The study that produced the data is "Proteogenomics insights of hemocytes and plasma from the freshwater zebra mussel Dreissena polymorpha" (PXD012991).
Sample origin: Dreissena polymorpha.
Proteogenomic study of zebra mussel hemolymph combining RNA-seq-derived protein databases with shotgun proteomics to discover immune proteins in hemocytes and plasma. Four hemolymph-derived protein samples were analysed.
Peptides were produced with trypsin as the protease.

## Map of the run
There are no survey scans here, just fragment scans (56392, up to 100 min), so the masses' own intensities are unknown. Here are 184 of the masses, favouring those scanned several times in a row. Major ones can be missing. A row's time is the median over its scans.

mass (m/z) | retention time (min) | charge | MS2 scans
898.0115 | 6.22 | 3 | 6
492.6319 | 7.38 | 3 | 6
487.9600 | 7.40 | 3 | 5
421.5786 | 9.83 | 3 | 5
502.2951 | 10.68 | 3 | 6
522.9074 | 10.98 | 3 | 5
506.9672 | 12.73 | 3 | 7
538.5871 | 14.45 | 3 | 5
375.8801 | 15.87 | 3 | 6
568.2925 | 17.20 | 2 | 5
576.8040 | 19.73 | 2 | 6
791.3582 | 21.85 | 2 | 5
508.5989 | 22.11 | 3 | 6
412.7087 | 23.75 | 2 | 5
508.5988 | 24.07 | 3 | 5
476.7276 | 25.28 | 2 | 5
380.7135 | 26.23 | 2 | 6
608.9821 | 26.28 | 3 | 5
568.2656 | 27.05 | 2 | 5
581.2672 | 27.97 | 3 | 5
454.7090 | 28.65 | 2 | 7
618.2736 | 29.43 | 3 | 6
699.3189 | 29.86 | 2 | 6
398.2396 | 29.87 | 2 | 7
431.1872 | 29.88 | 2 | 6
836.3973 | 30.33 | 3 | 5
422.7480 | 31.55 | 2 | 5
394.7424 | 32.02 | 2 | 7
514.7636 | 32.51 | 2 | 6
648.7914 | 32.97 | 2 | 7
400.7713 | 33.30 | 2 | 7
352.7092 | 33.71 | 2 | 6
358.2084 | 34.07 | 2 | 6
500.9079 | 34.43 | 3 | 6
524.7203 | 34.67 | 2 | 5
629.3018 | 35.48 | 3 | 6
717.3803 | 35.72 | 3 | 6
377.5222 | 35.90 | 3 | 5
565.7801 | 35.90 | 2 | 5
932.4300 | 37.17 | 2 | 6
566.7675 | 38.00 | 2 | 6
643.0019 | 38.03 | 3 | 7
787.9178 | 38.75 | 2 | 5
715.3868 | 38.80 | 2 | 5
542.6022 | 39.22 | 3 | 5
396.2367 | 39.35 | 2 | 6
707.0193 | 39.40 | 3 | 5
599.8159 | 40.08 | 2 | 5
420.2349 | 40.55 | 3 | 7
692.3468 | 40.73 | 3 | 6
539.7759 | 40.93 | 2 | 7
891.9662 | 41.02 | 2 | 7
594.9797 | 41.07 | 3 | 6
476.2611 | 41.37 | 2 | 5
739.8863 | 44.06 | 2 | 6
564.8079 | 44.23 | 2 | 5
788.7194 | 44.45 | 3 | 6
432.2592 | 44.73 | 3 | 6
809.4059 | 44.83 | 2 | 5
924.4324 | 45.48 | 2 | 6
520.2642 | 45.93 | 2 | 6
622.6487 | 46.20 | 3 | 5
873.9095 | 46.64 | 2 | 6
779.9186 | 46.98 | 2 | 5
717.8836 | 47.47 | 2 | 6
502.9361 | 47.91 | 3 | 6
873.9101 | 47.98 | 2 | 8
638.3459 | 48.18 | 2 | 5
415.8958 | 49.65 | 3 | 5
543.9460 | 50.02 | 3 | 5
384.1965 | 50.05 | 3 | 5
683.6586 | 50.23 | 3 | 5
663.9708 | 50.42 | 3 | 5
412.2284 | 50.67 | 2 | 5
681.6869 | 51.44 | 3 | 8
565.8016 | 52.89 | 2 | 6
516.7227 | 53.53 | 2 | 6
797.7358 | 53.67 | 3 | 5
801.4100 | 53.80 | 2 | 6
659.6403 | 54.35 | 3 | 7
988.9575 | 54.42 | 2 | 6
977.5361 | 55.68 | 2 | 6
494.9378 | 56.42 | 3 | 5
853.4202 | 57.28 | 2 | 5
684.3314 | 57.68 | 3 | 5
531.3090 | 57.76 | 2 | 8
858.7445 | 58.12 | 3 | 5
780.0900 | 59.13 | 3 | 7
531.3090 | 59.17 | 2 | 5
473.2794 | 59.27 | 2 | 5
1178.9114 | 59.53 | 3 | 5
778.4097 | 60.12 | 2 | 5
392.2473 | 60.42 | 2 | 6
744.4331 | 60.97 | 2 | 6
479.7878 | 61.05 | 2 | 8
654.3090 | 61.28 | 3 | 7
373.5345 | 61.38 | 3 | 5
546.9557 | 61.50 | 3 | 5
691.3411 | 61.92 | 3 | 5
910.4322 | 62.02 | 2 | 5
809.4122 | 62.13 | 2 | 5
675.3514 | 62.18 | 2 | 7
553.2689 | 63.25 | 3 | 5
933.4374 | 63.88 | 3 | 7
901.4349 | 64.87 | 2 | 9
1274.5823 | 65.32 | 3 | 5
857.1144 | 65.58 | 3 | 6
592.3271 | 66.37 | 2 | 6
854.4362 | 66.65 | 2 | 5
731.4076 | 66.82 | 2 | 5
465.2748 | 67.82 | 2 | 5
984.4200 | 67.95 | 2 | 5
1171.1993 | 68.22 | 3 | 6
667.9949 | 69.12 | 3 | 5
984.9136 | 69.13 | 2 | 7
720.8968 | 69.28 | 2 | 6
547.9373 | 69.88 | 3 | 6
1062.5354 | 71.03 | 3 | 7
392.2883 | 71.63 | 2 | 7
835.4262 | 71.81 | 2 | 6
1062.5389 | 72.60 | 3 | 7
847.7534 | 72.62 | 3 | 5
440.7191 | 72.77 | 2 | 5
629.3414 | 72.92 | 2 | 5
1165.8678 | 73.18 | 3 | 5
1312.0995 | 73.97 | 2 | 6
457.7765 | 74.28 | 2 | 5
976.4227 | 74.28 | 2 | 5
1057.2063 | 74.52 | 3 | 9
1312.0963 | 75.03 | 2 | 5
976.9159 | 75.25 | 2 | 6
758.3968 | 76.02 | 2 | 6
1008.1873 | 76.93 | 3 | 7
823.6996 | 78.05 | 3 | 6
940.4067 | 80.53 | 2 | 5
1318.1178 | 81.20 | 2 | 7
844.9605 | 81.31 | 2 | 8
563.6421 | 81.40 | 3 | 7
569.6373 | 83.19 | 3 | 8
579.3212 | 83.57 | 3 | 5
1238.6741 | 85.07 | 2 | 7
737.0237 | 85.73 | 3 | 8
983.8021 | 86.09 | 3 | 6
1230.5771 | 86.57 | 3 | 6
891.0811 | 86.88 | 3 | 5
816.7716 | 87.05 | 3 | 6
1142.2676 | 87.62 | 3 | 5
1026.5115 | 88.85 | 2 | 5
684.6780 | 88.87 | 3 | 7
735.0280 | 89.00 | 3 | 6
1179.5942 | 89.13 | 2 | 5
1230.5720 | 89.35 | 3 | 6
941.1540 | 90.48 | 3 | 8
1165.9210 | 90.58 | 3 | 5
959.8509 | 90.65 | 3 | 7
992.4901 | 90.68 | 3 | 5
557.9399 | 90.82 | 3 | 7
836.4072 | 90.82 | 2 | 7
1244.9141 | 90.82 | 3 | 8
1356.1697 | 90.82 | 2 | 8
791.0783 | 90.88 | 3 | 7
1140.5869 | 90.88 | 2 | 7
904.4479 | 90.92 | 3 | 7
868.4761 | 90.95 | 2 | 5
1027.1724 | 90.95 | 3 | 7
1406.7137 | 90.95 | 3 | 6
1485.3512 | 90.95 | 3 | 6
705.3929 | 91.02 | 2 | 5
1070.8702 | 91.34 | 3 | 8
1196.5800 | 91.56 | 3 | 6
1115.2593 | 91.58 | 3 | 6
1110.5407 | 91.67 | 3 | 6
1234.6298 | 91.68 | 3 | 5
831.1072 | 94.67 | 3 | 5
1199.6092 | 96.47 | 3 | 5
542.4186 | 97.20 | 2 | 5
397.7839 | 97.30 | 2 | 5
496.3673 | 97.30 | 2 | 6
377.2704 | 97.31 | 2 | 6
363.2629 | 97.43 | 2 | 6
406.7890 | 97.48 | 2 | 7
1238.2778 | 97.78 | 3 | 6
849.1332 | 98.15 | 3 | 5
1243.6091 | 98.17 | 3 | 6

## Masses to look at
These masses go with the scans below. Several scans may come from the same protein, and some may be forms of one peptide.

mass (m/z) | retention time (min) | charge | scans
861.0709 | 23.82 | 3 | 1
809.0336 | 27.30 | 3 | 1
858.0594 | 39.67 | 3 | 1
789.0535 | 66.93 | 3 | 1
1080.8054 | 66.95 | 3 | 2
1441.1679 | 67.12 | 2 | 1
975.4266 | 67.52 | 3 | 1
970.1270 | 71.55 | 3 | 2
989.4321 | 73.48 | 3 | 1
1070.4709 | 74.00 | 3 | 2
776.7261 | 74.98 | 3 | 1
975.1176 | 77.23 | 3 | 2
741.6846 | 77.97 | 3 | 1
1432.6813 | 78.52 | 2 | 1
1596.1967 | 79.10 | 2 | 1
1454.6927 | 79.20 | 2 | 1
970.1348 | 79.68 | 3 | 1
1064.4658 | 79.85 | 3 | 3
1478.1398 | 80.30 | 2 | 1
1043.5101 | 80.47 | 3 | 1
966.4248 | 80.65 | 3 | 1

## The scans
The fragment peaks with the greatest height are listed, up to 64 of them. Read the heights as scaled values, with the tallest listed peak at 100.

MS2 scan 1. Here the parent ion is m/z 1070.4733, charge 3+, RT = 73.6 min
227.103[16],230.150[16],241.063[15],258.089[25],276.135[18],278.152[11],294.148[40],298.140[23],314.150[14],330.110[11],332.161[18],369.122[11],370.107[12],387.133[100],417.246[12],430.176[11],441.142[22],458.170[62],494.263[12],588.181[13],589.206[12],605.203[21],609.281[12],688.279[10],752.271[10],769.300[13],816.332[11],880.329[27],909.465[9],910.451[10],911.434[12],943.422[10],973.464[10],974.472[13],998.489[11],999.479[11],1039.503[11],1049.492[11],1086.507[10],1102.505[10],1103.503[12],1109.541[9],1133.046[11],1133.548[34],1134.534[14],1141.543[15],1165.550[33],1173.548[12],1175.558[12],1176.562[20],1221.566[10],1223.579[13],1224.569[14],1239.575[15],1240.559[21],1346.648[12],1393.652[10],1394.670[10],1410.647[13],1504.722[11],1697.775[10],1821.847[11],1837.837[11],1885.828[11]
Best candidate: C[Carbamidomethyl]PESMFQPSFLGMESAGIHETTYN[Deamidated]SIM[Oxidation]K
Match probability: 35%
Competing matches: none of these, probability 65%
Protein: a variant or close relative of Actin (DPMN_090958, A0A9D4QYS5), if the peptide is right
Assigned peaks: 387.133 [b3] | 294.148 [y2] | 1165.550 [y21^2+] | 880.329 [b7] | 258.089 [b2] | 605.203 [b5] | 1240.559 [y10] | 332.161 [int. PSF] | 276.135 [y2-H2O] | 230.150 [y2-CH4SO] | 314.150 [int. PSF-H2O] | 1410.647 [y12] | 1346.648 [y12-CH4SO] | 609.281 [y5] | 494.263 [y4] | 1103.503 [y9] | 1504.722 [y14-CH4SO] | 1885.828 [y17] | 369.122 [b3-H2O] | 1393.652 [y12-NH3] | 1697.775 [y15] | 752.271 [b6] | 910.451 [y8-CH4SO] | 943.422 [y17^2+]

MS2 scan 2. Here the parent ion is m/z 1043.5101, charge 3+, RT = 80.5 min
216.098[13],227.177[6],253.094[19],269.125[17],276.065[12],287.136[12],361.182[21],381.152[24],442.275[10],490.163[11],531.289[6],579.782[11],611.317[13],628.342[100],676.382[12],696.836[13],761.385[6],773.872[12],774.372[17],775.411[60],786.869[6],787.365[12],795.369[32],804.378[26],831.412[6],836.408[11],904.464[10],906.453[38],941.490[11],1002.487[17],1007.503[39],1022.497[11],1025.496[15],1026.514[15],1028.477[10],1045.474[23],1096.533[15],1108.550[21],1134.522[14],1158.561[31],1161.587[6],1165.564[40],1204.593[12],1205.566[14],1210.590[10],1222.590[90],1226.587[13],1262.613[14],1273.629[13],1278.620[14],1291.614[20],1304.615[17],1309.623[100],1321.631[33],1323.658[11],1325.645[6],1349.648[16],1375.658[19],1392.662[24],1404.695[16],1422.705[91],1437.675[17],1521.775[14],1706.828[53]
Best candidate: C[Carbamidomethyl]DVDIRK[Carbamyl]DLYANTVLSGGTTMFPGIADR
Match probability: 90%
Protein: a variant or close relative of Actin (DPMN_090958, A0A9D4QYS5)
Assigned peaks: 628.342 [y6] | 1309.623 [y13] | 1422.705 [y14] | 1222.590 [y12] | 775.411 [y7] | 1706.828 [b14] | 1165.564 [y11] | 1007.503 [y9] | 906.453 [y8] | 1321.631 [b10] | 795.369 [b13-H2O^2+] | 1158.561 [b9] | 804.378 [b13^2+] | 1392.662 [b11] | 1045.474 [b8] | 1108.550 [y10] | 361.182 [y3] | 1291.614 [y13-H2O] | 1002.487 [b18-NH3^2+] | 1404.695 [y14-H2O] | 1205.566 [y12-NH3] | 1521.775 [y15] | 611.317 [y6-NH3] | 216.098 [int. NT] | 696.836 [b11^2+] | 276.065 [b2] | 1204.593 [y12-H2O] | 287.136 [int. K[Carbamyl]D] | 579.782 [b9^2+] | 490.163 [b4] | 904.464 [y18^2+] | 531.289 [y5] | 761.385 [y15^2+]

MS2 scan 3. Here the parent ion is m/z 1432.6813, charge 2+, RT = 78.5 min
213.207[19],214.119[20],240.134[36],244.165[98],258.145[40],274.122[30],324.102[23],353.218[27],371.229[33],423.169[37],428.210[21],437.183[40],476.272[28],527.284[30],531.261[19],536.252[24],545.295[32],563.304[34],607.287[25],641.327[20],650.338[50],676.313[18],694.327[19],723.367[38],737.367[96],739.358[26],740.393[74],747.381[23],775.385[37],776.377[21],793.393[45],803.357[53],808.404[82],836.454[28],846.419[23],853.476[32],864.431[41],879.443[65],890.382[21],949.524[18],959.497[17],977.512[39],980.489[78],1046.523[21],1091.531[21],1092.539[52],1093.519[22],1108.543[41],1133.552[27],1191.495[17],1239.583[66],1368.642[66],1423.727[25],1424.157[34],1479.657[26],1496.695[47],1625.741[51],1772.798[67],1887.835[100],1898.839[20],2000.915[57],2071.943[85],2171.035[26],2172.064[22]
Best candidate: EKLC[Carbamidomethyl]YVALDFEQEMQTAASSSSLEK
Match probability: 90%
Protein: a variant or close relative of Actin (DPMN_090958, A0A9D4QYS5)
Assigned peaks: 1887.835 [y17] | 737.367 [y7] | 2071.943 [y19] | 808.404 [y8] | 980.489 [y10] | 1772.798 [y16] | 1368.642 [b11] | 879.443 [y9] | 2000.915 [y18] | 1092.539 [b9] | 1625.741 [b13] | 650.338 [y6] | 1496.695 [b12] | 793.393 [b6] | 864.431 [b7] | 1108.543 [y11] | 258.145 [b2] | 437.183 [int. LC[Carbamidomethyl]Y] | 977.512 [b8] | 423.169 [int. C[Carbamidomethyl]YV] | 775.385 [b6-H2O] | 240.134 [b2-H2O] | 563.304 [y5] | 1424.157 [p-NH3^2+] | 371.229 [b3] | 545.295 [y5-H2O] | 274.122 [int. LC[Carbamidomethyl]] | 476.272 [y4] | 353.218 [b3-H2O] | 2171.035 [y20] | 536.252 [int. LC[Carbamidomethyl]YV] | 324.102 [int. C[Carbamidomethyl]Y] | 846.419 [b7-H2O] | 1091.531 [y11-NH3] | 694.327 [b5] | 531.261 [b4] | 676.313 [b5-H2O] | 959.497 [b8-H2O]

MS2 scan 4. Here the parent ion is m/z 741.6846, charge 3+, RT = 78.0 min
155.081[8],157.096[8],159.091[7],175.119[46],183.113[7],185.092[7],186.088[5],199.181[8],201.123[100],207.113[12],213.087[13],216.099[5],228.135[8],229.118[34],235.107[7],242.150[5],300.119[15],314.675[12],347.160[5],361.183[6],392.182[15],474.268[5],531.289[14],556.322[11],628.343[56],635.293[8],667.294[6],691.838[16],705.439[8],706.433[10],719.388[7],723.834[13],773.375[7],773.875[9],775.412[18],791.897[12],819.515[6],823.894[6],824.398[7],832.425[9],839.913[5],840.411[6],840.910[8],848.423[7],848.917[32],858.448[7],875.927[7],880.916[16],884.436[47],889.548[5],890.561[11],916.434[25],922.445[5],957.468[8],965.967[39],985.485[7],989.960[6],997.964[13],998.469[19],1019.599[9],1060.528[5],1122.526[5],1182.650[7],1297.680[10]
Best candidate: no peptide assigned

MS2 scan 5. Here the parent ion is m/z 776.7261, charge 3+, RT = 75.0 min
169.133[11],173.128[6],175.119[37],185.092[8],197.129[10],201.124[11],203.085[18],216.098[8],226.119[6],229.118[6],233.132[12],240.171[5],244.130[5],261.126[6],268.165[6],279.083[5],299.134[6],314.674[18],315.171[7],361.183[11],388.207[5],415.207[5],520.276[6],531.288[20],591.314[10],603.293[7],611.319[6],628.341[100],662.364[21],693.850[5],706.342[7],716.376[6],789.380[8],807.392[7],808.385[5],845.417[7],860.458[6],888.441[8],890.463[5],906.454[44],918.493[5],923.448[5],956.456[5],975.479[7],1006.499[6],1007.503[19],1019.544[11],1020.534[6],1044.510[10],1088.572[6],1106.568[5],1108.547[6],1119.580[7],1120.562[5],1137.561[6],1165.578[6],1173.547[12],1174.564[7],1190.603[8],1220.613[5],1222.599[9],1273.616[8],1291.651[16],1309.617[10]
Against scan 2, this peptide measures about 800.35 Da lighter. The peaks in common include that scan's y3, y5, y6, y9, y10, y11, y12 and y13.
Best candidate: KDLYAN[Deamidated]TVLSGGTTMFPGIADR
Match probability: 99%
Protein: a variant or close relative of Actin (DPMN_090958, A0A9D4QYS5)
Assigned peaks: 628.341 [y6] | 906.454 [b8] | 175.119 [y1] | 531.288 [y5] | 1007.503 [y9] | 314.674 [y6^2+] | 201.124 [int. TV] | 1019.544 [b9] | 361.183 [y3] | 591.314 [b5] | 1309.617 [y13] | 1222.599 [y12] | 888.441 [b8-H2O] | 216.098 [int. GGT] | 789.380 [b7-H2O] | 807.392 [b7] | 706.342 [b6] | 975.479 [b19-H2O^2+] | 603.293 [y12-NH3^2+] | 229.118 [int. DL] | 1165.578 [y11] | 268.165 [int. PGI] | 173.128 [int. TV-CO] | 226.119 [b2-H2O] | 520.276 [b4] | 1108.547 [y10] | 611.319 [y6-NH3] | 1088.572 [b10-H2O] | 1106.568 [b10] | 244.130 [b2] | 1220.613 [b12] | 388.207 [y7^2+]

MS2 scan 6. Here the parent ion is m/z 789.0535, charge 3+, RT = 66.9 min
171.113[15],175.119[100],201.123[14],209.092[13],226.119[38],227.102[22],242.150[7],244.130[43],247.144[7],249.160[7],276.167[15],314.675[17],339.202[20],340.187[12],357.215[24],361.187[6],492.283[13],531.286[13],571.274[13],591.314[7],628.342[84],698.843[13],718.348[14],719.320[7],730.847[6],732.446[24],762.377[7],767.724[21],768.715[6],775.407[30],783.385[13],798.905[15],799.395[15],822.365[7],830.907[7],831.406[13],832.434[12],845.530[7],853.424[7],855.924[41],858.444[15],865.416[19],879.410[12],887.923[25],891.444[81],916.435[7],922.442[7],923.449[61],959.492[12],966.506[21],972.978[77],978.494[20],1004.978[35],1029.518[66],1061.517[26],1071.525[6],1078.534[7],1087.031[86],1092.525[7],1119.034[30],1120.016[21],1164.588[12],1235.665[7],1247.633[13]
Best candidate: no peptide assigned

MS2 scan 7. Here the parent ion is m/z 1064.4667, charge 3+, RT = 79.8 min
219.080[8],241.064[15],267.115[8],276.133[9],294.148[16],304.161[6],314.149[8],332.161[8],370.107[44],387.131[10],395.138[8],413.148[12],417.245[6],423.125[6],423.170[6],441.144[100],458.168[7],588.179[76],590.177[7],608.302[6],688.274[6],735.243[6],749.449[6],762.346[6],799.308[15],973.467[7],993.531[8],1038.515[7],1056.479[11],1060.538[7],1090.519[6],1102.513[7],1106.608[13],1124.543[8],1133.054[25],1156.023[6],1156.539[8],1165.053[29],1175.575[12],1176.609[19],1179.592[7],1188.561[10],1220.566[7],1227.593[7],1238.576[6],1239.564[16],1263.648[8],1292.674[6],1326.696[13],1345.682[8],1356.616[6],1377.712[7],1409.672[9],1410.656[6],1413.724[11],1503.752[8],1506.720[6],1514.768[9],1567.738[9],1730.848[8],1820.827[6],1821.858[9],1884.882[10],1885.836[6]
Best candidate: C[Pyro-carbamidomethyl]PESMFQPSFLGMESAGIHETTYNSIM[Oxidation]K
Match probability: 40%
Competing matches: none of these, probability 60%
Protein: a variant or close relative of Actin (DPMN_090958, A0A9D4QYS5), if the peptide is right
Assigned peaks: 588.179 [b5] | 370.107 [b3] | 1165.053 [y21^2+] | 294.148 [y2] | 1239.564 [y10] | 241.064 [b2] | 1175.575 [y10-CH4SO] | 1567.738 [y14] | 1409.672 [y12] | 1156.539 [y21-NH3^2+] | 1345.682 [y12-CH4SO] | 332.161 [int. PSF] | 1503.752 [y14-CH4SO] | 314.149 [int. PSF-H2O] | 1102.513 [y9] | 973.467 [y8] | 1038.515 [y9-CH4SO] | 1220.566 [y22-NH3^2+] | 608.302 [y5] | 735.243 [b6]

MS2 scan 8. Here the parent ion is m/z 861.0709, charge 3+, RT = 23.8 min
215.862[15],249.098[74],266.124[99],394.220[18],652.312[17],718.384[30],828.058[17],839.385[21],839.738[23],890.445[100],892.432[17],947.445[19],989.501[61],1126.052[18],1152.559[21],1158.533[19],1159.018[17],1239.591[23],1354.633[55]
Best candidate: HQGVMVGM[Oxidation]GLKDC[Carbamidomethyl]YVGDEAQSKR
Match probability: 70%
Competing matches: HQGVM[Oxidation]VGMGLKDC[Carbamidomethyl]YVGDEAQSKR, probability 20%
Protein: a variant or close relative of Actin (DPMN_090958, A0A9D4QYS5)
Assigned peaks (top candidate): 890.445 [y8] | 266.124 [b2] | 249.098 [b2-NH3] | 989.501 [y9] | 718.384 [y6] | 839.738 [p-CH4SO^3+] | 1152.559 [y10] | 1158.533 [y21^2+] | 652.312 [b6]

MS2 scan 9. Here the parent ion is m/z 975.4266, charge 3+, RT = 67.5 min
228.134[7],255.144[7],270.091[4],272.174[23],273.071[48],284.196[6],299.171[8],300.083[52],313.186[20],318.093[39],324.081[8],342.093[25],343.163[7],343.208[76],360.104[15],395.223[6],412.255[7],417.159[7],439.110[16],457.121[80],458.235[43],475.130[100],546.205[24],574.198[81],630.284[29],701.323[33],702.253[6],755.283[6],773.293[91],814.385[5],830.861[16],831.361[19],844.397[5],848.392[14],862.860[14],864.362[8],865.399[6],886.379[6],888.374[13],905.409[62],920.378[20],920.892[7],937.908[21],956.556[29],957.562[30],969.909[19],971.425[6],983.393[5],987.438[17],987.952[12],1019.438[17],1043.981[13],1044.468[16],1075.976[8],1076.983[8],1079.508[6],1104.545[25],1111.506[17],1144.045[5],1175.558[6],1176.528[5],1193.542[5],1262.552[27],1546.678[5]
Best candidate: DDSDFPPIVLDNGSGMC[Carbamidomethyl]KAGFAGDDAPR
Match probability: 90%
Protein: a variant or close relative of Actin (DPMN_090958, A0A9D4QYS5)
Assigned peaks: 343.208 [y3] | 905.409 [y9] | 300.083 [b3-H2O] | 458.235 [y4] | 318.093 [b3] | 701.323 [y7] | 630.284 [y6] | 1104.545 [y11] | 272.174 [y2] | 831.361 [y8-NH3] | 848.392 [y8] | 888.374 [y9-NH3] | 255.144 [y2-NH3] | 343.163 [int. LDN] | 1176.528 [b23^2+]

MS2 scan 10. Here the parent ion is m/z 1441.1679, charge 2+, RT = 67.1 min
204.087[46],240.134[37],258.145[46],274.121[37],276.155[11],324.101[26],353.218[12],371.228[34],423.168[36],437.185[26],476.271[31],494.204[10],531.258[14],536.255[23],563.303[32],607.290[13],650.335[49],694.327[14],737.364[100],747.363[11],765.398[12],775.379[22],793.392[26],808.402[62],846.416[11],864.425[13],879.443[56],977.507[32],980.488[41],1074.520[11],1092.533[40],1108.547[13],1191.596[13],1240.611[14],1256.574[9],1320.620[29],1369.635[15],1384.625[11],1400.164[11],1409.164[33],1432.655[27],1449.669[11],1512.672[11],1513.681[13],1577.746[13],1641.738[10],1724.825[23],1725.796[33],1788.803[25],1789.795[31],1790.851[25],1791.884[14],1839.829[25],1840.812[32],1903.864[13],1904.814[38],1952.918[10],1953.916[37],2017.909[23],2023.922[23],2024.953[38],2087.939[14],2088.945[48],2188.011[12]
Best candidate: EKLC[Carbamidomethyl]YVALDFEQ[Deamidated]EM[Oxidation]QTAASSSSLEK
Match probability: 25%
Competing matches: EKLC[Carbamidomethyl]YVALDFEQEM[Oxidation]QTAASSSSLEK as its M+1 isotope, probability 20%; none of these, probability 55%
Protein: a variant or close relative of Actin (DPMN_090958, A0A9D4QYS5), if the peptide is right
Assigned peaks (top candidate): 737.364 [y7] | 808.402 [y8] | 879.443 [y9] | 650.335 [y6] | 2088.945 [y19] | 258.145 [b2] | 980.488 [y10] | 1092.533 [b9] | 1904.814 [y17] | 240.134 [b2-H2O] | 274.121 [int. LC[Carbamidomethyl]] | 423.168 [int. C[Carbamidomethyl]YV] | 371.228 [b3] | 1409.164 [p-CH4SO^2+] | 563.303 [y5] | 1840.812 [y17-CH4SO] | 977.507 [b8] | 1789.795 [y16] | 476.271 [y4] | 1320.620 [y13-CH4SO] | 1432.655 [p-NH3^2+] | 437.185 [int. LC[Carbamidomethyl]Y] | 793.392 [b6] | 324.101 [int. C[Carbamidomethyl]Y] | 2017.909 [y18] | 536.255 [int. LC[Carbamidomethyl]YV] | 775.379 [b6-H2O] | 694.327 [b5] | 531.258 [b4] | 1513.681 [y14] | 864.425 [b7] | 1108.547 [y11] | 353.218 [b3-H2O] | 2188.011 [y20] | 765.398 [a6] | 846.416 [b7-H2O] | 276.155 [y2] | 1449.669 [y14-CH4SO] | 1074.520 [b9-H2O] | 1384.625 [y13] | 494.204 [int. C[Carbamidomethyl]YVA]

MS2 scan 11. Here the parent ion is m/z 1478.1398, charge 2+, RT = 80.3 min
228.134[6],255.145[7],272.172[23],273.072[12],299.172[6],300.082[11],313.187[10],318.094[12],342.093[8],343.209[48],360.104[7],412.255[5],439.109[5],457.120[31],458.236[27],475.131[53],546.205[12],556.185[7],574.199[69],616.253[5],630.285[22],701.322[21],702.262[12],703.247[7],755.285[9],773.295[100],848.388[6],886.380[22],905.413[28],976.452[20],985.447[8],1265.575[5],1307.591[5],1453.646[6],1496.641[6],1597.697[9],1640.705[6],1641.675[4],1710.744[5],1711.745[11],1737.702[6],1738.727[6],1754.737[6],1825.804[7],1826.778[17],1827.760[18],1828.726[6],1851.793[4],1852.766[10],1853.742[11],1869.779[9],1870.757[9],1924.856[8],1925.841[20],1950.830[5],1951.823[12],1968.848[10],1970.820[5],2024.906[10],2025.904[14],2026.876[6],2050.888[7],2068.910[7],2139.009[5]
Best candidate: [Acetyl]-C[Carbamidomethyl]DDEVAALVVDNGSGM[Oxidation]C[Carbamidomethyl]KAGFAGDDAPR
Match probability: 70%
Competing matches: C[Carbamidomethyl]DDEVAALVVDNGSGM[Oxidation]C[Carbamidomethyl]K[Acetyl]AGFAGDDAPR, probability 20%
Protein: a variant or close relative of Actin (DPMN_090958, A0A9D4QYS5)
Assigned peaks (top candidate): 343.209 [y3] | 905.413 [y9] | 458.236 [y4] | 272.172 [y2] | 630.285 [y6] | 701.322 [y7] | 976.452 [y10] | 342.093 [int. DDE-H2O] | 360.104 [int. DDE] | 255.145 [y2-NH3] | 848.388 [y8]

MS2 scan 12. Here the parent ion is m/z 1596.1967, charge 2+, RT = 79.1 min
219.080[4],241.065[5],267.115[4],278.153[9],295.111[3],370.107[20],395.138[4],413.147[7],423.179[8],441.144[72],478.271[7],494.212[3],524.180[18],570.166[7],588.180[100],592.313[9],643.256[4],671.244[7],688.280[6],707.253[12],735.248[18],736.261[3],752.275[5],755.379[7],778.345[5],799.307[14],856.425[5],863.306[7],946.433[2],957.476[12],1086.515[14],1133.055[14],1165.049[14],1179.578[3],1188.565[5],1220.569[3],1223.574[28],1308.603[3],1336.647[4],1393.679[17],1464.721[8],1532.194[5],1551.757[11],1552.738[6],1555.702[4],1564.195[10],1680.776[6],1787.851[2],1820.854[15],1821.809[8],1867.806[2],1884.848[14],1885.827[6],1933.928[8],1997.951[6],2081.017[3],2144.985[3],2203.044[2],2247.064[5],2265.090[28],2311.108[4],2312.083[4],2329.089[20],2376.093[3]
Best candidate: C[Pyro-carbamidomethyl]PESMFQPSFLGM[Oxidation]ESAGIHETTYNSIMK
Match probability: 75%
Competing matches: none of these, probability 25%
Protein: a variant or close relative of Actin (DPMN_090958, A0A9D4QYS5), if the peptide is right
Assigned peaks: 588.180 [b5] | 1223.574 [y10] | 2265.090 [y21-CH4SO] | 2329.089 [y21] | 370.107 [b3] | 735.248 [b6] | 1393.679 [y12] | 1820.854 [y17-CH4SO] | 1165.049 [y21^2+] | 1884.848 [y17] | 1133.055 [y21-CH4SO^2+] | 1086.515 [y9] | 707.253 [a6] | 957.476 [y8] | 1551.757 [y14] | 1564.195 [p-CH4SO^2+] | 592.313 [y5] | 278.153 [y2] | 1933.928 [y18-CH4SO] | 1464.721 [y13] | 478.271 [y4] | 755.379 [y6] | 863.306 [b7] | 570.166 [b5-H2O] | 1997.951 [y18] | 241.065 [b2] | 856.425 [y7] | 219.080 [int. SM] | 1336.647 [y11] | 2144.985 [y19] | 2081.017 [y19-CH4SO] | 1220.569 [y22-NH3^2+] | 1867.806 [y17-NH3]

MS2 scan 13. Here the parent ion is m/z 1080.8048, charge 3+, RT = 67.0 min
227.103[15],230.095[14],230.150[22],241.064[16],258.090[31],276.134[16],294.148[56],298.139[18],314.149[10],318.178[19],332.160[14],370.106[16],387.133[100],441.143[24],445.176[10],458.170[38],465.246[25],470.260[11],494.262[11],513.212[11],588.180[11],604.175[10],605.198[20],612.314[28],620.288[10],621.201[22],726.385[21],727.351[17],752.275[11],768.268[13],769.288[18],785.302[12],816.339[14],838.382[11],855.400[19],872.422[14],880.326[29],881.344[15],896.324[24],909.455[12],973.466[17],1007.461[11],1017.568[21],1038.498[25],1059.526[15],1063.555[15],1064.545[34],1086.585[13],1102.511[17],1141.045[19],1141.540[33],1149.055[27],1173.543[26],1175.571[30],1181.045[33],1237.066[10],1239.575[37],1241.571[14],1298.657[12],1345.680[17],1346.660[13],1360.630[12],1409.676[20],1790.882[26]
Best candidate: C[Carbamidomethyl]PESMFQPSFLGM[Dioxidation]ESAGIHETTYNSIM[Oxidation]K
Match probability: 35%
Competing matches: none of these, probability 65%
Protein: a variant or close relative of Actin (DPMN_090958, A0A9D4QYS5), if the peptide is right
Assigned peaks: 387.133 [b3] | 294.148 [y2] | 1239.575 [y10] | 1181.045 [y21^2+] | 258.090 [b2] | 1175.571 [y10-CH4SO] | 880.326 [b7] | 230.150 [y2-CH4SO] | 1409.676 [y12] | 605.198 [b5] | 855.400 [y7-NH3] | 1345.680 [y12-CH4SO] | 1102.511 [y9] | 973.466 [y8] | 230.095 [a2] | 872.422 [y7] | 332.160 [int. PSF] | 752.275 [b6] | 494.262 [y4] | 620.288 [y10^2+] | 314.149 [int. PSF-H2O] | 445.176 [int. PESM]

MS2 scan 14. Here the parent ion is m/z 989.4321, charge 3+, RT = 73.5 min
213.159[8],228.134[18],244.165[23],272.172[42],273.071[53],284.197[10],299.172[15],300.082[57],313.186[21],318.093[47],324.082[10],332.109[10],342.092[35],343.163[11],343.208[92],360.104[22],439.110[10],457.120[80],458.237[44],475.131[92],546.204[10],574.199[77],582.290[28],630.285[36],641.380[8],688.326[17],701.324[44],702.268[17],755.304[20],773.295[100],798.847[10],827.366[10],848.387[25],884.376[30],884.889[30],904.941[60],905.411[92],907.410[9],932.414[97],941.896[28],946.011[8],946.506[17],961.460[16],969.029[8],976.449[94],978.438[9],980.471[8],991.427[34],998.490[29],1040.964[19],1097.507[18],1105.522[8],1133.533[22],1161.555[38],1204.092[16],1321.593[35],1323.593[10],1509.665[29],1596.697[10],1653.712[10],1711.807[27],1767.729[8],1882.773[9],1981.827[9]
Relative to scan 9, this peptide measures about 42.02 Da heavier. Shared peaks include scan 9's y2, y3, y4, y6, y7, y8 and y9. Shifted by that mass: scan 9's b3 to 360.104.
Best candidate: [Acetyl]-DDSDFPPIVLDNGSGMC[Carbamidomethyl]KAGFAGDDAPR
Match probability: 90%
Protein: a variant or close relative of Actin (DPMN_090958, A0A9D4QYS5)
Assigned peaks: 976.449 [y10] | 905.411 [y9] | 343.208 [y3] | 475.131 [b4] | 457.120 [b4-H2O] | 300.082 [int. DSD-H2O] | 273.071 [b2] | 318.093 [int. DSD] | 458.237 [y4] | 701.324 [y7] | 272.172 [y2] | 630.285 [y6] | 342.092 [b3-H2O] | 848.387 [y8] | 360.104 [b3] | 343.163 [int. LDN] | 332.109 [a3] | 1596.697 [y16] | 798.847 [y16^2+] | 213.159 [int. IV]

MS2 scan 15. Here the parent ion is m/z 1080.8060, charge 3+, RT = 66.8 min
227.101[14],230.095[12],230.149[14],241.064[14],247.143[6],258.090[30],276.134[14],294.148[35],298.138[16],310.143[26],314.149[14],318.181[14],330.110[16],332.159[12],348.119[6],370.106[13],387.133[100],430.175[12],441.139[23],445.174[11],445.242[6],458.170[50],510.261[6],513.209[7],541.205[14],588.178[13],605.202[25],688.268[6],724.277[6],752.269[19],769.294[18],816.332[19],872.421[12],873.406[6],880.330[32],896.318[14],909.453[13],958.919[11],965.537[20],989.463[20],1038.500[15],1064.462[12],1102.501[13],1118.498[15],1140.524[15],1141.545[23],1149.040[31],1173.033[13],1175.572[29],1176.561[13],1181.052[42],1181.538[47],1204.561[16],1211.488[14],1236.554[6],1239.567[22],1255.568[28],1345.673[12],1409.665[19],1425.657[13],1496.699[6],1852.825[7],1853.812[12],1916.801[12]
Best candidate: C[Carbamidomethyl]PESMFQPSFLGM[Oxidation]ESAGIHETTYNSIM[Dioxidation]K
Match probability: 90%
Protein: a variant or close relative of Actin (DPMN_090958, A0A9D4QYS5)
Assigned peaks: 387.133 [b3] | 1181.052 [y21^2+] | 880.330 [b7] | 1149.040 [y21-CH4SO^2+] | 258.090 [b2] | 1255.568 [y10] | 310.143 [y2] | 605.202 [b5] | 989.463 [y8] | 752.269 [b6] | 330.110 [int. ESM-H2O] | 1118.498 [y9] | 1211.488 [b10] | 318.181 [int. FLG] | 314.149 [int. PSF-H2O] | 1425.657 [y12] | 332.159 [int. PSF] | 230.095 [a2] | 1916.801 [y17] | 445.174 [int. PESM] | 958.919 [y17^2+] | 1852.825 [y17-CH4SO] | 1496.699 [y13] | 724.277 [a6] | 348.119 [int. ESM] | 1236.554 [y22-NH3^2+] | 445.242 [int. PSFL] | 510.261 [y4]

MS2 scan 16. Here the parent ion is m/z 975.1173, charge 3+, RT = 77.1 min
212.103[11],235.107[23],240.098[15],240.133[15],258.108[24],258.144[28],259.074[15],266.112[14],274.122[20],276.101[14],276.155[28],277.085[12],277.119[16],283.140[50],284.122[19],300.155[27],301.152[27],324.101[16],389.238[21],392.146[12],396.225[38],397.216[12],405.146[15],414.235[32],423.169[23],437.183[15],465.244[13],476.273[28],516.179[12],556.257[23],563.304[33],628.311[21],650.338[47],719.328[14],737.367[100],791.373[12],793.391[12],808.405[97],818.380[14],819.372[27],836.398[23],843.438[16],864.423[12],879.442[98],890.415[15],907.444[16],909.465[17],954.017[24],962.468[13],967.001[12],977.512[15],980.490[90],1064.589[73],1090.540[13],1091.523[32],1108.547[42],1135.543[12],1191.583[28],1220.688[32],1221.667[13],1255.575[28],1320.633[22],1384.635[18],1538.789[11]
Relative to scan 3, this peptide measures about 58.98 Da heavier. The peaks in common include scan 3's y4, y5, y6, y7, y8, y9, y10 and y11.
Best candidate: EK[Carbamyl]LC[Carbamidomethyl]YVALDFEQEM[Oxidation]QTAASSSSLEK
Match probability: 90%
Protein: a variant or close relative of Actin (DPMN_090958, A0A9D4QYS5)
Assigned peaks: 737.367 [y7] | 879.442 [y9] | 808.405 [y8] | 980.490 [y10] | 283.140 [b2-H2O] | 650.338 [y6] | 1108.547 [y11] | 396.225 [b3-H2O] | 563.304 [y5] | 414.235 [b3] | 1091.523 [y11-NH3] | 476.273 [y4] | 1255.575 [y12] | 258.144 [y2-H2O] | 1191.583 [y12-CH4SO] | 276.155 [y2] | 301.152 [b2] | 819.372 [b6-NH3] | 300.155 [int. ALD] | 258.108 [int. EQ] | 423.169 [int. C[Carbamidomethyl]YV] | 556.257 [b4-H2O] | 836.398 [b6] | 1320.633 [y13-CH4SO] | 389.238 [y3] | 274.122 [int. LC[Carbamidomethyl]] | 284.122 [b2-NH3] | 1384.635 [y13] | 277.119 [int. FE] | 907.444 [b7] | 324.101 [int. C[Carbamidomethyl]Y] | 259.074 [int. EM[Oxidation]-H2O] | 890.415 [b7-NH3] | 240.098 [int. EQ-H2O] | 437.183 [int. LC[Carbamidomethyl]Y] | 405.146 [int. QEM[Oxidation]] | 276.101 [int. M[Oxidation]Q] | 719.328 [b5-H2O] | 818.380 [b6-H2O] | 1090.540 [y11-H2O] | 962.468 [y10-H2O] | 392.146 [int. DFE] | 1135.543 [b9] | 277.085 [int. EM[Oxidation]] | 791.373 [y8-NH3]

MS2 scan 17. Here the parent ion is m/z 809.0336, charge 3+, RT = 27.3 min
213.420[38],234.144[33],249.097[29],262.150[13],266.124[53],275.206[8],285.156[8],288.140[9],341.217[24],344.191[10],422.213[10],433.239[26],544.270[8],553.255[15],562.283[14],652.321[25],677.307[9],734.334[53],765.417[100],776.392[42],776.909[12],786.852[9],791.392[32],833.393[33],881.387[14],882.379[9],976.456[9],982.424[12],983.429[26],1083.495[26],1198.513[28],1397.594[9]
Best candidate: HQGVMVGM[Oxidation]GLKDC[Carbamidomethyl]YVGDEAQSK
Match probability: 90%
Protein: a variant or close relative of Actin (DPMN_090958, A0A9D4QYS5)
Assigned peaks: 734.334 [y7] | 266.124 [b2] | 833.393 [y8] | 234.144 [y2] | 249.097 [b2-NH3] | 433.239 [y4] | 652.321 [b6] | 553.255 [b5] | 562.283 [y5] | 422.213 [b4] | 344.191 [y3-H2O] | 677.307 [y6] | 285.156 [int. QGV] | 544.270 [y5-H2O]

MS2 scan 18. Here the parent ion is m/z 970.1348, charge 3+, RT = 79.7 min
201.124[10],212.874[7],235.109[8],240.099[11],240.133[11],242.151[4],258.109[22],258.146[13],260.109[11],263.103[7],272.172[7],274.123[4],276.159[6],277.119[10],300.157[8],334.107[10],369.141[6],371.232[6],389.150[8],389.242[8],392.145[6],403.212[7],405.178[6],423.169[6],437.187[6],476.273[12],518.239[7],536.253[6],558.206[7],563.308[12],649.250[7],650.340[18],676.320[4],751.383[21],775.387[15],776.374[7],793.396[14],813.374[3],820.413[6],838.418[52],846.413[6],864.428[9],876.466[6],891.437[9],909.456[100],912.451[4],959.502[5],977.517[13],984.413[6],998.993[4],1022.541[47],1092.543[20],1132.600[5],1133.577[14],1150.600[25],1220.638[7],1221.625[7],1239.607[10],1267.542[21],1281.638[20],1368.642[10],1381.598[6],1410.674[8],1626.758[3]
Best candidate: EKLC[Carbamidomethyl]YVALDFEQEM[Oxidation]RTAASSSSLEK
Match probability: 90%
Protein: a variant or close relative of Actin (DPMN_090958, A0A9D4QYS5)
Assigned peaks: 1092.543 [b9] | 650.340 [y6] | 775.387 [b6-H2O] | 793.396 [b6] | 258.146 [b2] | 977.517 [b8] | 476.273 [y4] | 563.308 [y5] | 240.133 [b2-H2O] | 1368.642 [b11] | 1239.607 [b10] | 864.428 [b7] | 300.157 [int. ALD] | 389.242 [y3] | 776.374 [b6-NH3] | 846.413 [b7-H2O] | 392.145 [int. DFE] | 423.169 [int. C[Carbamidomethyl]YV] | 405.178 [int. FEQ] | 536.253 [int. LC[Carbamidomethyl]YV] | 371.232 [b3] | 276.159 [y2] | 437.187 [int. LC[Carbamidomethyl]Y] | 959.502 [b8-H2O] | 676.320 [b5-H2O] | 813.374 [b13^2+]

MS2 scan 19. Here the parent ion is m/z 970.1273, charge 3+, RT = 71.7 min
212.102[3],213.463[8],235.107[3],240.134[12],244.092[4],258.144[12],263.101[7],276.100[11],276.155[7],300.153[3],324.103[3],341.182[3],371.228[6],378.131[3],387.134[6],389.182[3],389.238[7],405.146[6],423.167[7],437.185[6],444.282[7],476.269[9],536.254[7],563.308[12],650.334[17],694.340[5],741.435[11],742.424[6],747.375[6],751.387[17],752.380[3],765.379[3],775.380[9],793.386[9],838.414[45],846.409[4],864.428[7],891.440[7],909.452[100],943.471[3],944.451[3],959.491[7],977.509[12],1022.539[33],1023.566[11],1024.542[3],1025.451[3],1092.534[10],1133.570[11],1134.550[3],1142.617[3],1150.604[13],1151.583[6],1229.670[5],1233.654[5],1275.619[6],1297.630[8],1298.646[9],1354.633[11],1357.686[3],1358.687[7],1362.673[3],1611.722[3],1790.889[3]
Best candidate: EKLC[Carbamidomethyl]YVALDFDQEM[Oxidation]QIASTSSSLEK
Match probability: 99%
Protein: a variant or close relative of Actin (DPMN_090958, A0A9D4QYS5)
Assigned peaks: 909.452 [y9] | 838.414 [y8] | 1022.539 [y10] | 751.387 [y7] | 650.334 [y6] | 1150.604 [y11] | 240.134 [b2-H2O] | 563.308 [y5] | 258.144 [b2] | 977.509 [b8] | 1133.570 [y11-NH3] | 276.100 [int. M[Oxidation]Q] | 1354.633 [b11] | 1092.534 [b9] | 793.386 [b6] | 476.269 [y4] | 775.380 [b6-H2O] | 1297.630 [y12] | 423.167 [int. C[Carbamidomethyl]YV] | 263.101 [int. DF] | 864.428 [b7] | 389.238 [y3] | 959.491 [b8-H2O] | 536.254 [int. LC[Carbamidomethyl]YV] | 891.440 [y9-H2O] | 276.155 [y2] | 387.134 [int. QEM[Oxidation]-H2O] | 437.185 [int. LC[Carbamidomethyl]Y] | 371.228 [b3] | 405.146 [int. QEM[Oxidation]] | 846.409 [b7-H2O] | 244.092 [int. DQ] | 300.153 [int. ALD] | 1362.673 [y13-CH4SO] | 378.131 [int. DFD] | 324.103 [int. C[Carbamidomethyl]Y] | 389.182 [int. M[Oxidation]QI] | 235.107 [int. DF-CO] | 1611.722 [b13]

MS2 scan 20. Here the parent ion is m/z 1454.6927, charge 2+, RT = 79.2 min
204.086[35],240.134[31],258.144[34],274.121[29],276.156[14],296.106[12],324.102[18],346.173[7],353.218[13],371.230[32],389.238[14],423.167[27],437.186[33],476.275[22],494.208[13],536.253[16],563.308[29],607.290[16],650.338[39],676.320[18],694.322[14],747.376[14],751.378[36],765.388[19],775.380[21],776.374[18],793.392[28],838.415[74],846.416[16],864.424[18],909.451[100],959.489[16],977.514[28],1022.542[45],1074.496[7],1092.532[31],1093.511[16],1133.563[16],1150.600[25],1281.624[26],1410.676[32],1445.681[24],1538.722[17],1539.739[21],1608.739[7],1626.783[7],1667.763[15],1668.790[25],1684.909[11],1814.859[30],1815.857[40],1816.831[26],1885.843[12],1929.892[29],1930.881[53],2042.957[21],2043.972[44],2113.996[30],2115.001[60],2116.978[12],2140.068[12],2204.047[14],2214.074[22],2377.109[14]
The same neutral mass as scan 19, in a different charge state, but 8 min later. Recurring here: that scan's y4, y5, y6, y7, y8, y9, y10 and y11.
Best candidate: EKLC[Carbamidomethyl]YVALDFDQEM[Oxidation]QIASTSSSLEK
Match probability: 90%
Protein: a variant or close relative of Actin (DPMN_090958, A0A9D4QYS5)
Assigned peaks: 909.451 [y9] | 838.415 [y8] | 1022.542 [y10] | 650.338 [y6] | 751.378 [y7] | 258.144 [b2] | 437.186 [int. LC[Carbamidomethyl]Y] | 371.230 [b3] | 240.134 [b2-H2O] | 1092.532 [b9] | 274.121 [int. LC[Carbamidomethyl]] | 563.308 [y5] | 793.392 [b6] | 977.514 [b8] | 423.167 [int. C[Carbamidomethyl]YV] | 1816.831 [y16] | 1150.600 [y11] | 1445.681 [p-H2O^2+] | 476.275 [y4] | 775.380 [b6-H2O] | 676.320 [b5-H2O] | 864.424 [b7] | 324.102 [int. C[Carbamidomethyl]Y] | 776.374 [b6-NH3] | 536.253 [int. LC[Carbamidomethyl]YV] | 846.416 [b7-H2O] | 1133.563 [y11-NH3] | 959.489 [b8-H2O] | 389.238 [y3] | 694.322 [b5] | 276.156 [y2] | 494.208 [int. C[Carbamidomethyl]YVA] | 353.218 [b3-H2O] | 296.106 [int. C[Carbamidomethyl]Y-CO]

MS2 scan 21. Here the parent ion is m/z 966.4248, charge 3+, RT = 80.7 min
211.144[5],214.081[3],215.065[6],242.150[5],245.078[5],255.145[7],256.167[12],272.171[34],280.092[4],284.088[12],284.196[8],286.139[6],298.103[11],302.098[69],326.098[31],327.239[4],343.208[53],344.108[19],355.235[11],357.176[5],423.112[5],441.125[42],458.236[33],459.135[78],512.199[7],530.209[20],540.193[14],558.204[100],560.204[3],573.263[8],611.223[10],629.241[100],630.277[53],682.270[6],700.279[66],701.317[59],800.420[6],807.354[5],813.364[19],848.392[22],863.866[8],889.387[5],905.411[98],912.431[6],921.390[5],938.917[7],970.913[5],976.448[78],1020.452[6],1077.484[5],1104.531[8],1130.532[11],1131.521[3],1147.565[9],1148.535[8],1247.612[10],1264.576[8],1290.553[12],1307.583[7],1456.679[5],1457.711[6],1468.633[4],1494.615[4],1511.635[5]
Best candidate: C[Carbamidomethyl]DDEVAALVVDNGSGMC[Carbamidomethyl]KAGFAGDDAPR
Match probability: 90%
Protein: a variant or close relative of Actin (DPMN_090958, A0A9D4QYS5)
Assigned peaks: 905.411 [y9] | 976.448 [y10] | 302.098 [int. DDA] | 701.317 [y7] | 343.208 [y3] | 272.171 [y2] | 458.236 [y4] | 848.392 [y8] | 256.167 [int. AAL] | 355.235 [int. VAAL] | 1264.576 [y12] | 573.263 [y5] | 284.196 [int. ALV] | 255.145 [y2-NH3] | 242.150 [int. VAA] | 1131.521 [y23-NH3^2+]

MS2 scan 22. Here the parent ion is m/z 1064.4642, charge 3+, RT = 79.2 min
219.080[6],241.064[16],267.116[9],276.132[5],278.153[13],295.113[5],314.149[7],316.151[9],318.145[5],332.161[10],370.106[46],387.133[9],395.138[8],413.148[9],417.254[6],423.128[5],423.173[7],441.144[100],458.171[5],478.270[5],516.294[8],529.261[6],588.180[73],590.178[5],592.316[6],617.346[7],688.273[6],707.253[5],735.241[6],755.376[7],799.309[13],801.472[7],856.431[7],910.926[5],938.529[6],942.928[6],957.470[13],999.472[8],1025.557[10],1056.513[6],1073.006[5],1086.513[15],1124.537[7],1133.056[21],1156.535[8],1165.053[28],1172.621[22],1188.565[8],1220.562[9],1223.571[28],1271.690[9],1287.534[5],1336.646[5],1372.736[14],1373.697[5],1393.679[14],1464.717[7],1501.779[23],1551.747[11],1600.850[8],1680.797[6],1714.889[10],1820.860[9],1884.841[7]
Best candidate: C[Pyro-carbamidomethyl]PESMFQPSFLGM[Oxidation]ESAGIHETTYNSIMK
Match probability: 75%
Competing matches: none of these, probability 25%
Protein: a variant or close relative of Actin (DPMN_090958, A0A9D4QYS5), if the peptide is right
Assigned peaks: 588.180 [b5] | 370.106 [b3] | 1223.571 [y10] | 1165.053 [y21^2+] | 241.064 [b2] | 1086.513 [y9] | 1393.679 [y12] | 278.153 [y2] | 957.470 [y8] | 1551.747 [y14] | 332.161 [int. PSF] | 1820.860 [y17-CH4SO] | 1220.562 [y22-NH3^2+] | 1156.535 [y21-NH3^2+] | 999.472 [y18^2+] | 314.149 [int. PSF-H2O] | 1884.841 [y17] | 1464.717 [y13] | 856.431 [y7] | 755.376 [y6] | 942.928 [y17^2+] | 592.316 [y5] | 1680.797 [y15] | 735.241 [b6] | 219.080 [int. SM] | 478.270 [y4] | 1073.006 [y19^2+] | 276.132 [int. FQ] | 707.253 [a6] | 910.926 [y17-CH4SO^2+] | 1336.646 [y11]

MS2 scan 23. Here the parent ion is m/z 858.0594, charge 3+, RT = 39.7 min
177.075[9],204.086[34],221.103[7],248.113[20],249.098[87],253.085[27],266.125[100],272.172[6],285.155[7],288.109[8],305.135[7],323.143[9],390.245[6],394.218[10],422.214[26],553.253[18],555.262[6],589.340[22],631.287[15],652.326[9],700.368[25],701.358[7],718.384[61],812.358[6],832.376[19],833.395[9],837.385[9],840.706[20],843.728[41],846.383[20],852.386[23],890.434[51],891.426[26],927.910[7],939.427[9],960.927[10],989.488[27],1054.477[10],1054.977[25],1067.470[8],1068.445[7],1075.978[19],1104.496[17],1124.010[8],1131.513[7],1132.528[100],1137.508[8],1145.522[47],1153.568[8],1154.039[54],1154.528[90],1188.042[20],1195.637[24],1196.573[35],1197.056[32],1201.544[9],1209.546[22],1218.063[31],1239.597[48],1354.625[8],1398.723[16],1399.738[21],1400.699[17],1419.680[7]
Against scan 17, the neutral mass is about 147.08 Da heavier. Shared peaks include scan 17's b2, b4, b5 and b6.
Best candidate: HQGVMVGM[Oxidation]GLKDC[Trioxidation]YVGDEAQSKR
Match probability: 80%
Competing matches: none of these, probability 20%
Protein: a variant or close relative of Actin (DPMN_090958, A0A9D4QYS5), if the peptide is right
Assigned peaks: 266.125 [b2] | 249.098 [b2-NH3] | 718.384 [y6] | 1154.039 [y21^2+] | 890.434 [y8] | 1145.522 [y21-NH3^2+] | 1218.063 [y22^2+] | 989.488 [y9] | 422.214 [b4] | 700.368 [y6-H2O] | 852.386 [p-NH3^3+] | 589.340 [y5] | 1209.546 [y22-NH3^2+] | 248.113 [b2-H2O] | 1075.978 [y19^2+] | 553.253 [b5] | 394.218 [a4] | 960.927 [y17^2+] | 323.143 [b3] | 652.326 [b6] | 833.395 [y7] | 1067.470 [y19-NH3^2+] | 927.910 [b17^2+] | 285.155 [int. QGV] | 305.135 [b3-H2O] | 701.358 [y6-NH3] | 390.245 [y3]

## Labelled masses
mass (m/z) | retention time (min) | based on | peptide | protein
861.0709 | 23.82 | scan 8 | HQGVMVGM[Oxidation]GLKDC[Carbamidomethyl]YVGDEAQSKR (site uncertain) | a variant or close relative of Actin (A0A9D4QYS5)
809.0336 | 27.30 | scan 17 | HQGVMVGM[Oxidation]GLKDC[Carbamidomethyl]YVGDEAQSK | a variant or close relative of Actin (A0A9D4QYS5)
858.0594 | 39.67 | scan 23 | HQGVMVGM[Oxidation]GLKDC[Trioxidation]YVGDEAQSKR (uncertain) | a variant or close relative of Actin (A0A9D4QYS5), if the peptide is right
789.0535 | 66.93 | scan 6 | unknown | -
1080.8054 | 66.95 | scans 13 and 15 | C[Carbamidomethyl]PESMFQPSFLGM[Oxidation]ESAGIHETTYNSIM[Dioxidation]K | a variant or close relative of Actin (A0A9D4QYS5)
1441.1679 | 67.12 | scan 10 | EKLC[Carbamidomethyl]YVALDFEQ[Deamidated]EM[Oxidation]QTAASSSSLEK (only a guess) | a variant or close relative of Actin (A0A9D4QYS5), if the peptide is right
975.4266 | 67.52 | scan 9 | DDSDFPPIVLDNGSGMC[Carbamidomethyl]KAGFAGDDAPR | a variant or close relative of Actin (A0A9D4QYS5)
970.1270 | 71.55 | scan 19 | EKLC[Carbamidomethyl]YVALDFDQEM[Oxidation]QIASTSSSLEK | a variant or close relative of Actin (A0A9D4QYS5)
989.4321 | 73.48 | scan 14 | [Acetyl]-DDSDFPPIVLDNGSGMC[Carbamidomethyl]KAGFAGDDAPR | a variant or close relative of Actin (A0A9D4QYS5)
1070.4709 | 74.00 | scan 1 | C[Carbamidomethyl]PESMFQPSFLGMESAGIHETTYN[Deamidated]SIM[Oxidation]K (only a guess) | a variant or close relative of Actin (A0A9D4QYS5), if the peptide is right
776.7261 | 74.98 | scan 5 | KDLYAN[Deamidated]TVLSGGTTMFPGIADR | a variant or close relative of Actin (A0A9D4QYS5)
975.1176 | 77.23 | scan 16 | EK[Carbamyl]LC[Carbamidomethyl]YVALDFEQEM[Oxidation]QTAASSSSLEK | a variant or close relative of Actin (A0A9D4QYS5)
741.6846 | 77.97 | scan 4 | unknown | -
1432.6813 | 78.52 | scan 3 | EKLC[Carbamidomethyl]YVALDFEQEMQTAASSSSLEK | a variant or close relative of Actin (A0A9D4QYS5)
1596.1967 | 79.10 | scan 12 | C[Pyro-carbamidomethyl]PESMFQPSFLGM[Oxidation]ESAGIHETTYNSIMK (uncertain) | a variant or close relative of Actin (A0A9D4QYS5), if the peptide is right
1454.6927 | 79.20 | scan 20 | EKLC[Carbamidomethyl]YVALDFDQEM[Oxidation]QIASTSSSLEK | a variant or close relative of Actin (A0A9D4QYS5)
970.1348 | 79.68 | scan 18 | EKLC[Carbamidomethyl]YVALDFEQEM[Oxidation]RTAASSSSLEK | a variant or close relative of Actin (A0A9D4QYS5)
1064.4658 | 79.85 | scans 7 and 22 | C[Pyro-carbamidomethyl]PESMFQPSFLGM[Oxidation]ESAGIHETTYNSIMK (uncertain) | a variant or close relative of Actin (A0A9D4QYS5), if the peptide is right
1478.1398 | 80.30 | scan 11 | [Acetyl]-C[Carbamidomethyl]DDEVAALVVDNGSGM[Oxidation]C[Carbamidomethyl]KAGFAGDDAPR (site uncertain) | a variant or close relative of Actin (A0A9D4QYS5)
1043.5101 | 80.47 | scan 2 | C[Carbamidomethyl]DVDIRK[Carbamyl]DLYANTVLSGGTTMFPGIADR | a variant or close relative of Actin (A0A9D4QYS5)
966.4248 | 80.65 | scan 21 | C[Carbamidomethyl]DDEVAALVVDNGSGMC[Carbamidomethyl]KAGFAGDDAPR | a variant or close relative of Actin (A0A9D4QYS5)

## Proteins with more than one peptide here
- Scans 2, 3, 5, 8, 9, 11, 14, 15, 16, 17, 18, 19, 20 and 21: 10 peptides of Actin (DPMN_090958, A0A9D4QYS5) or of its close relatives. Scans 1, 7, 10, 12, 13, 22 and 23 may belong here too.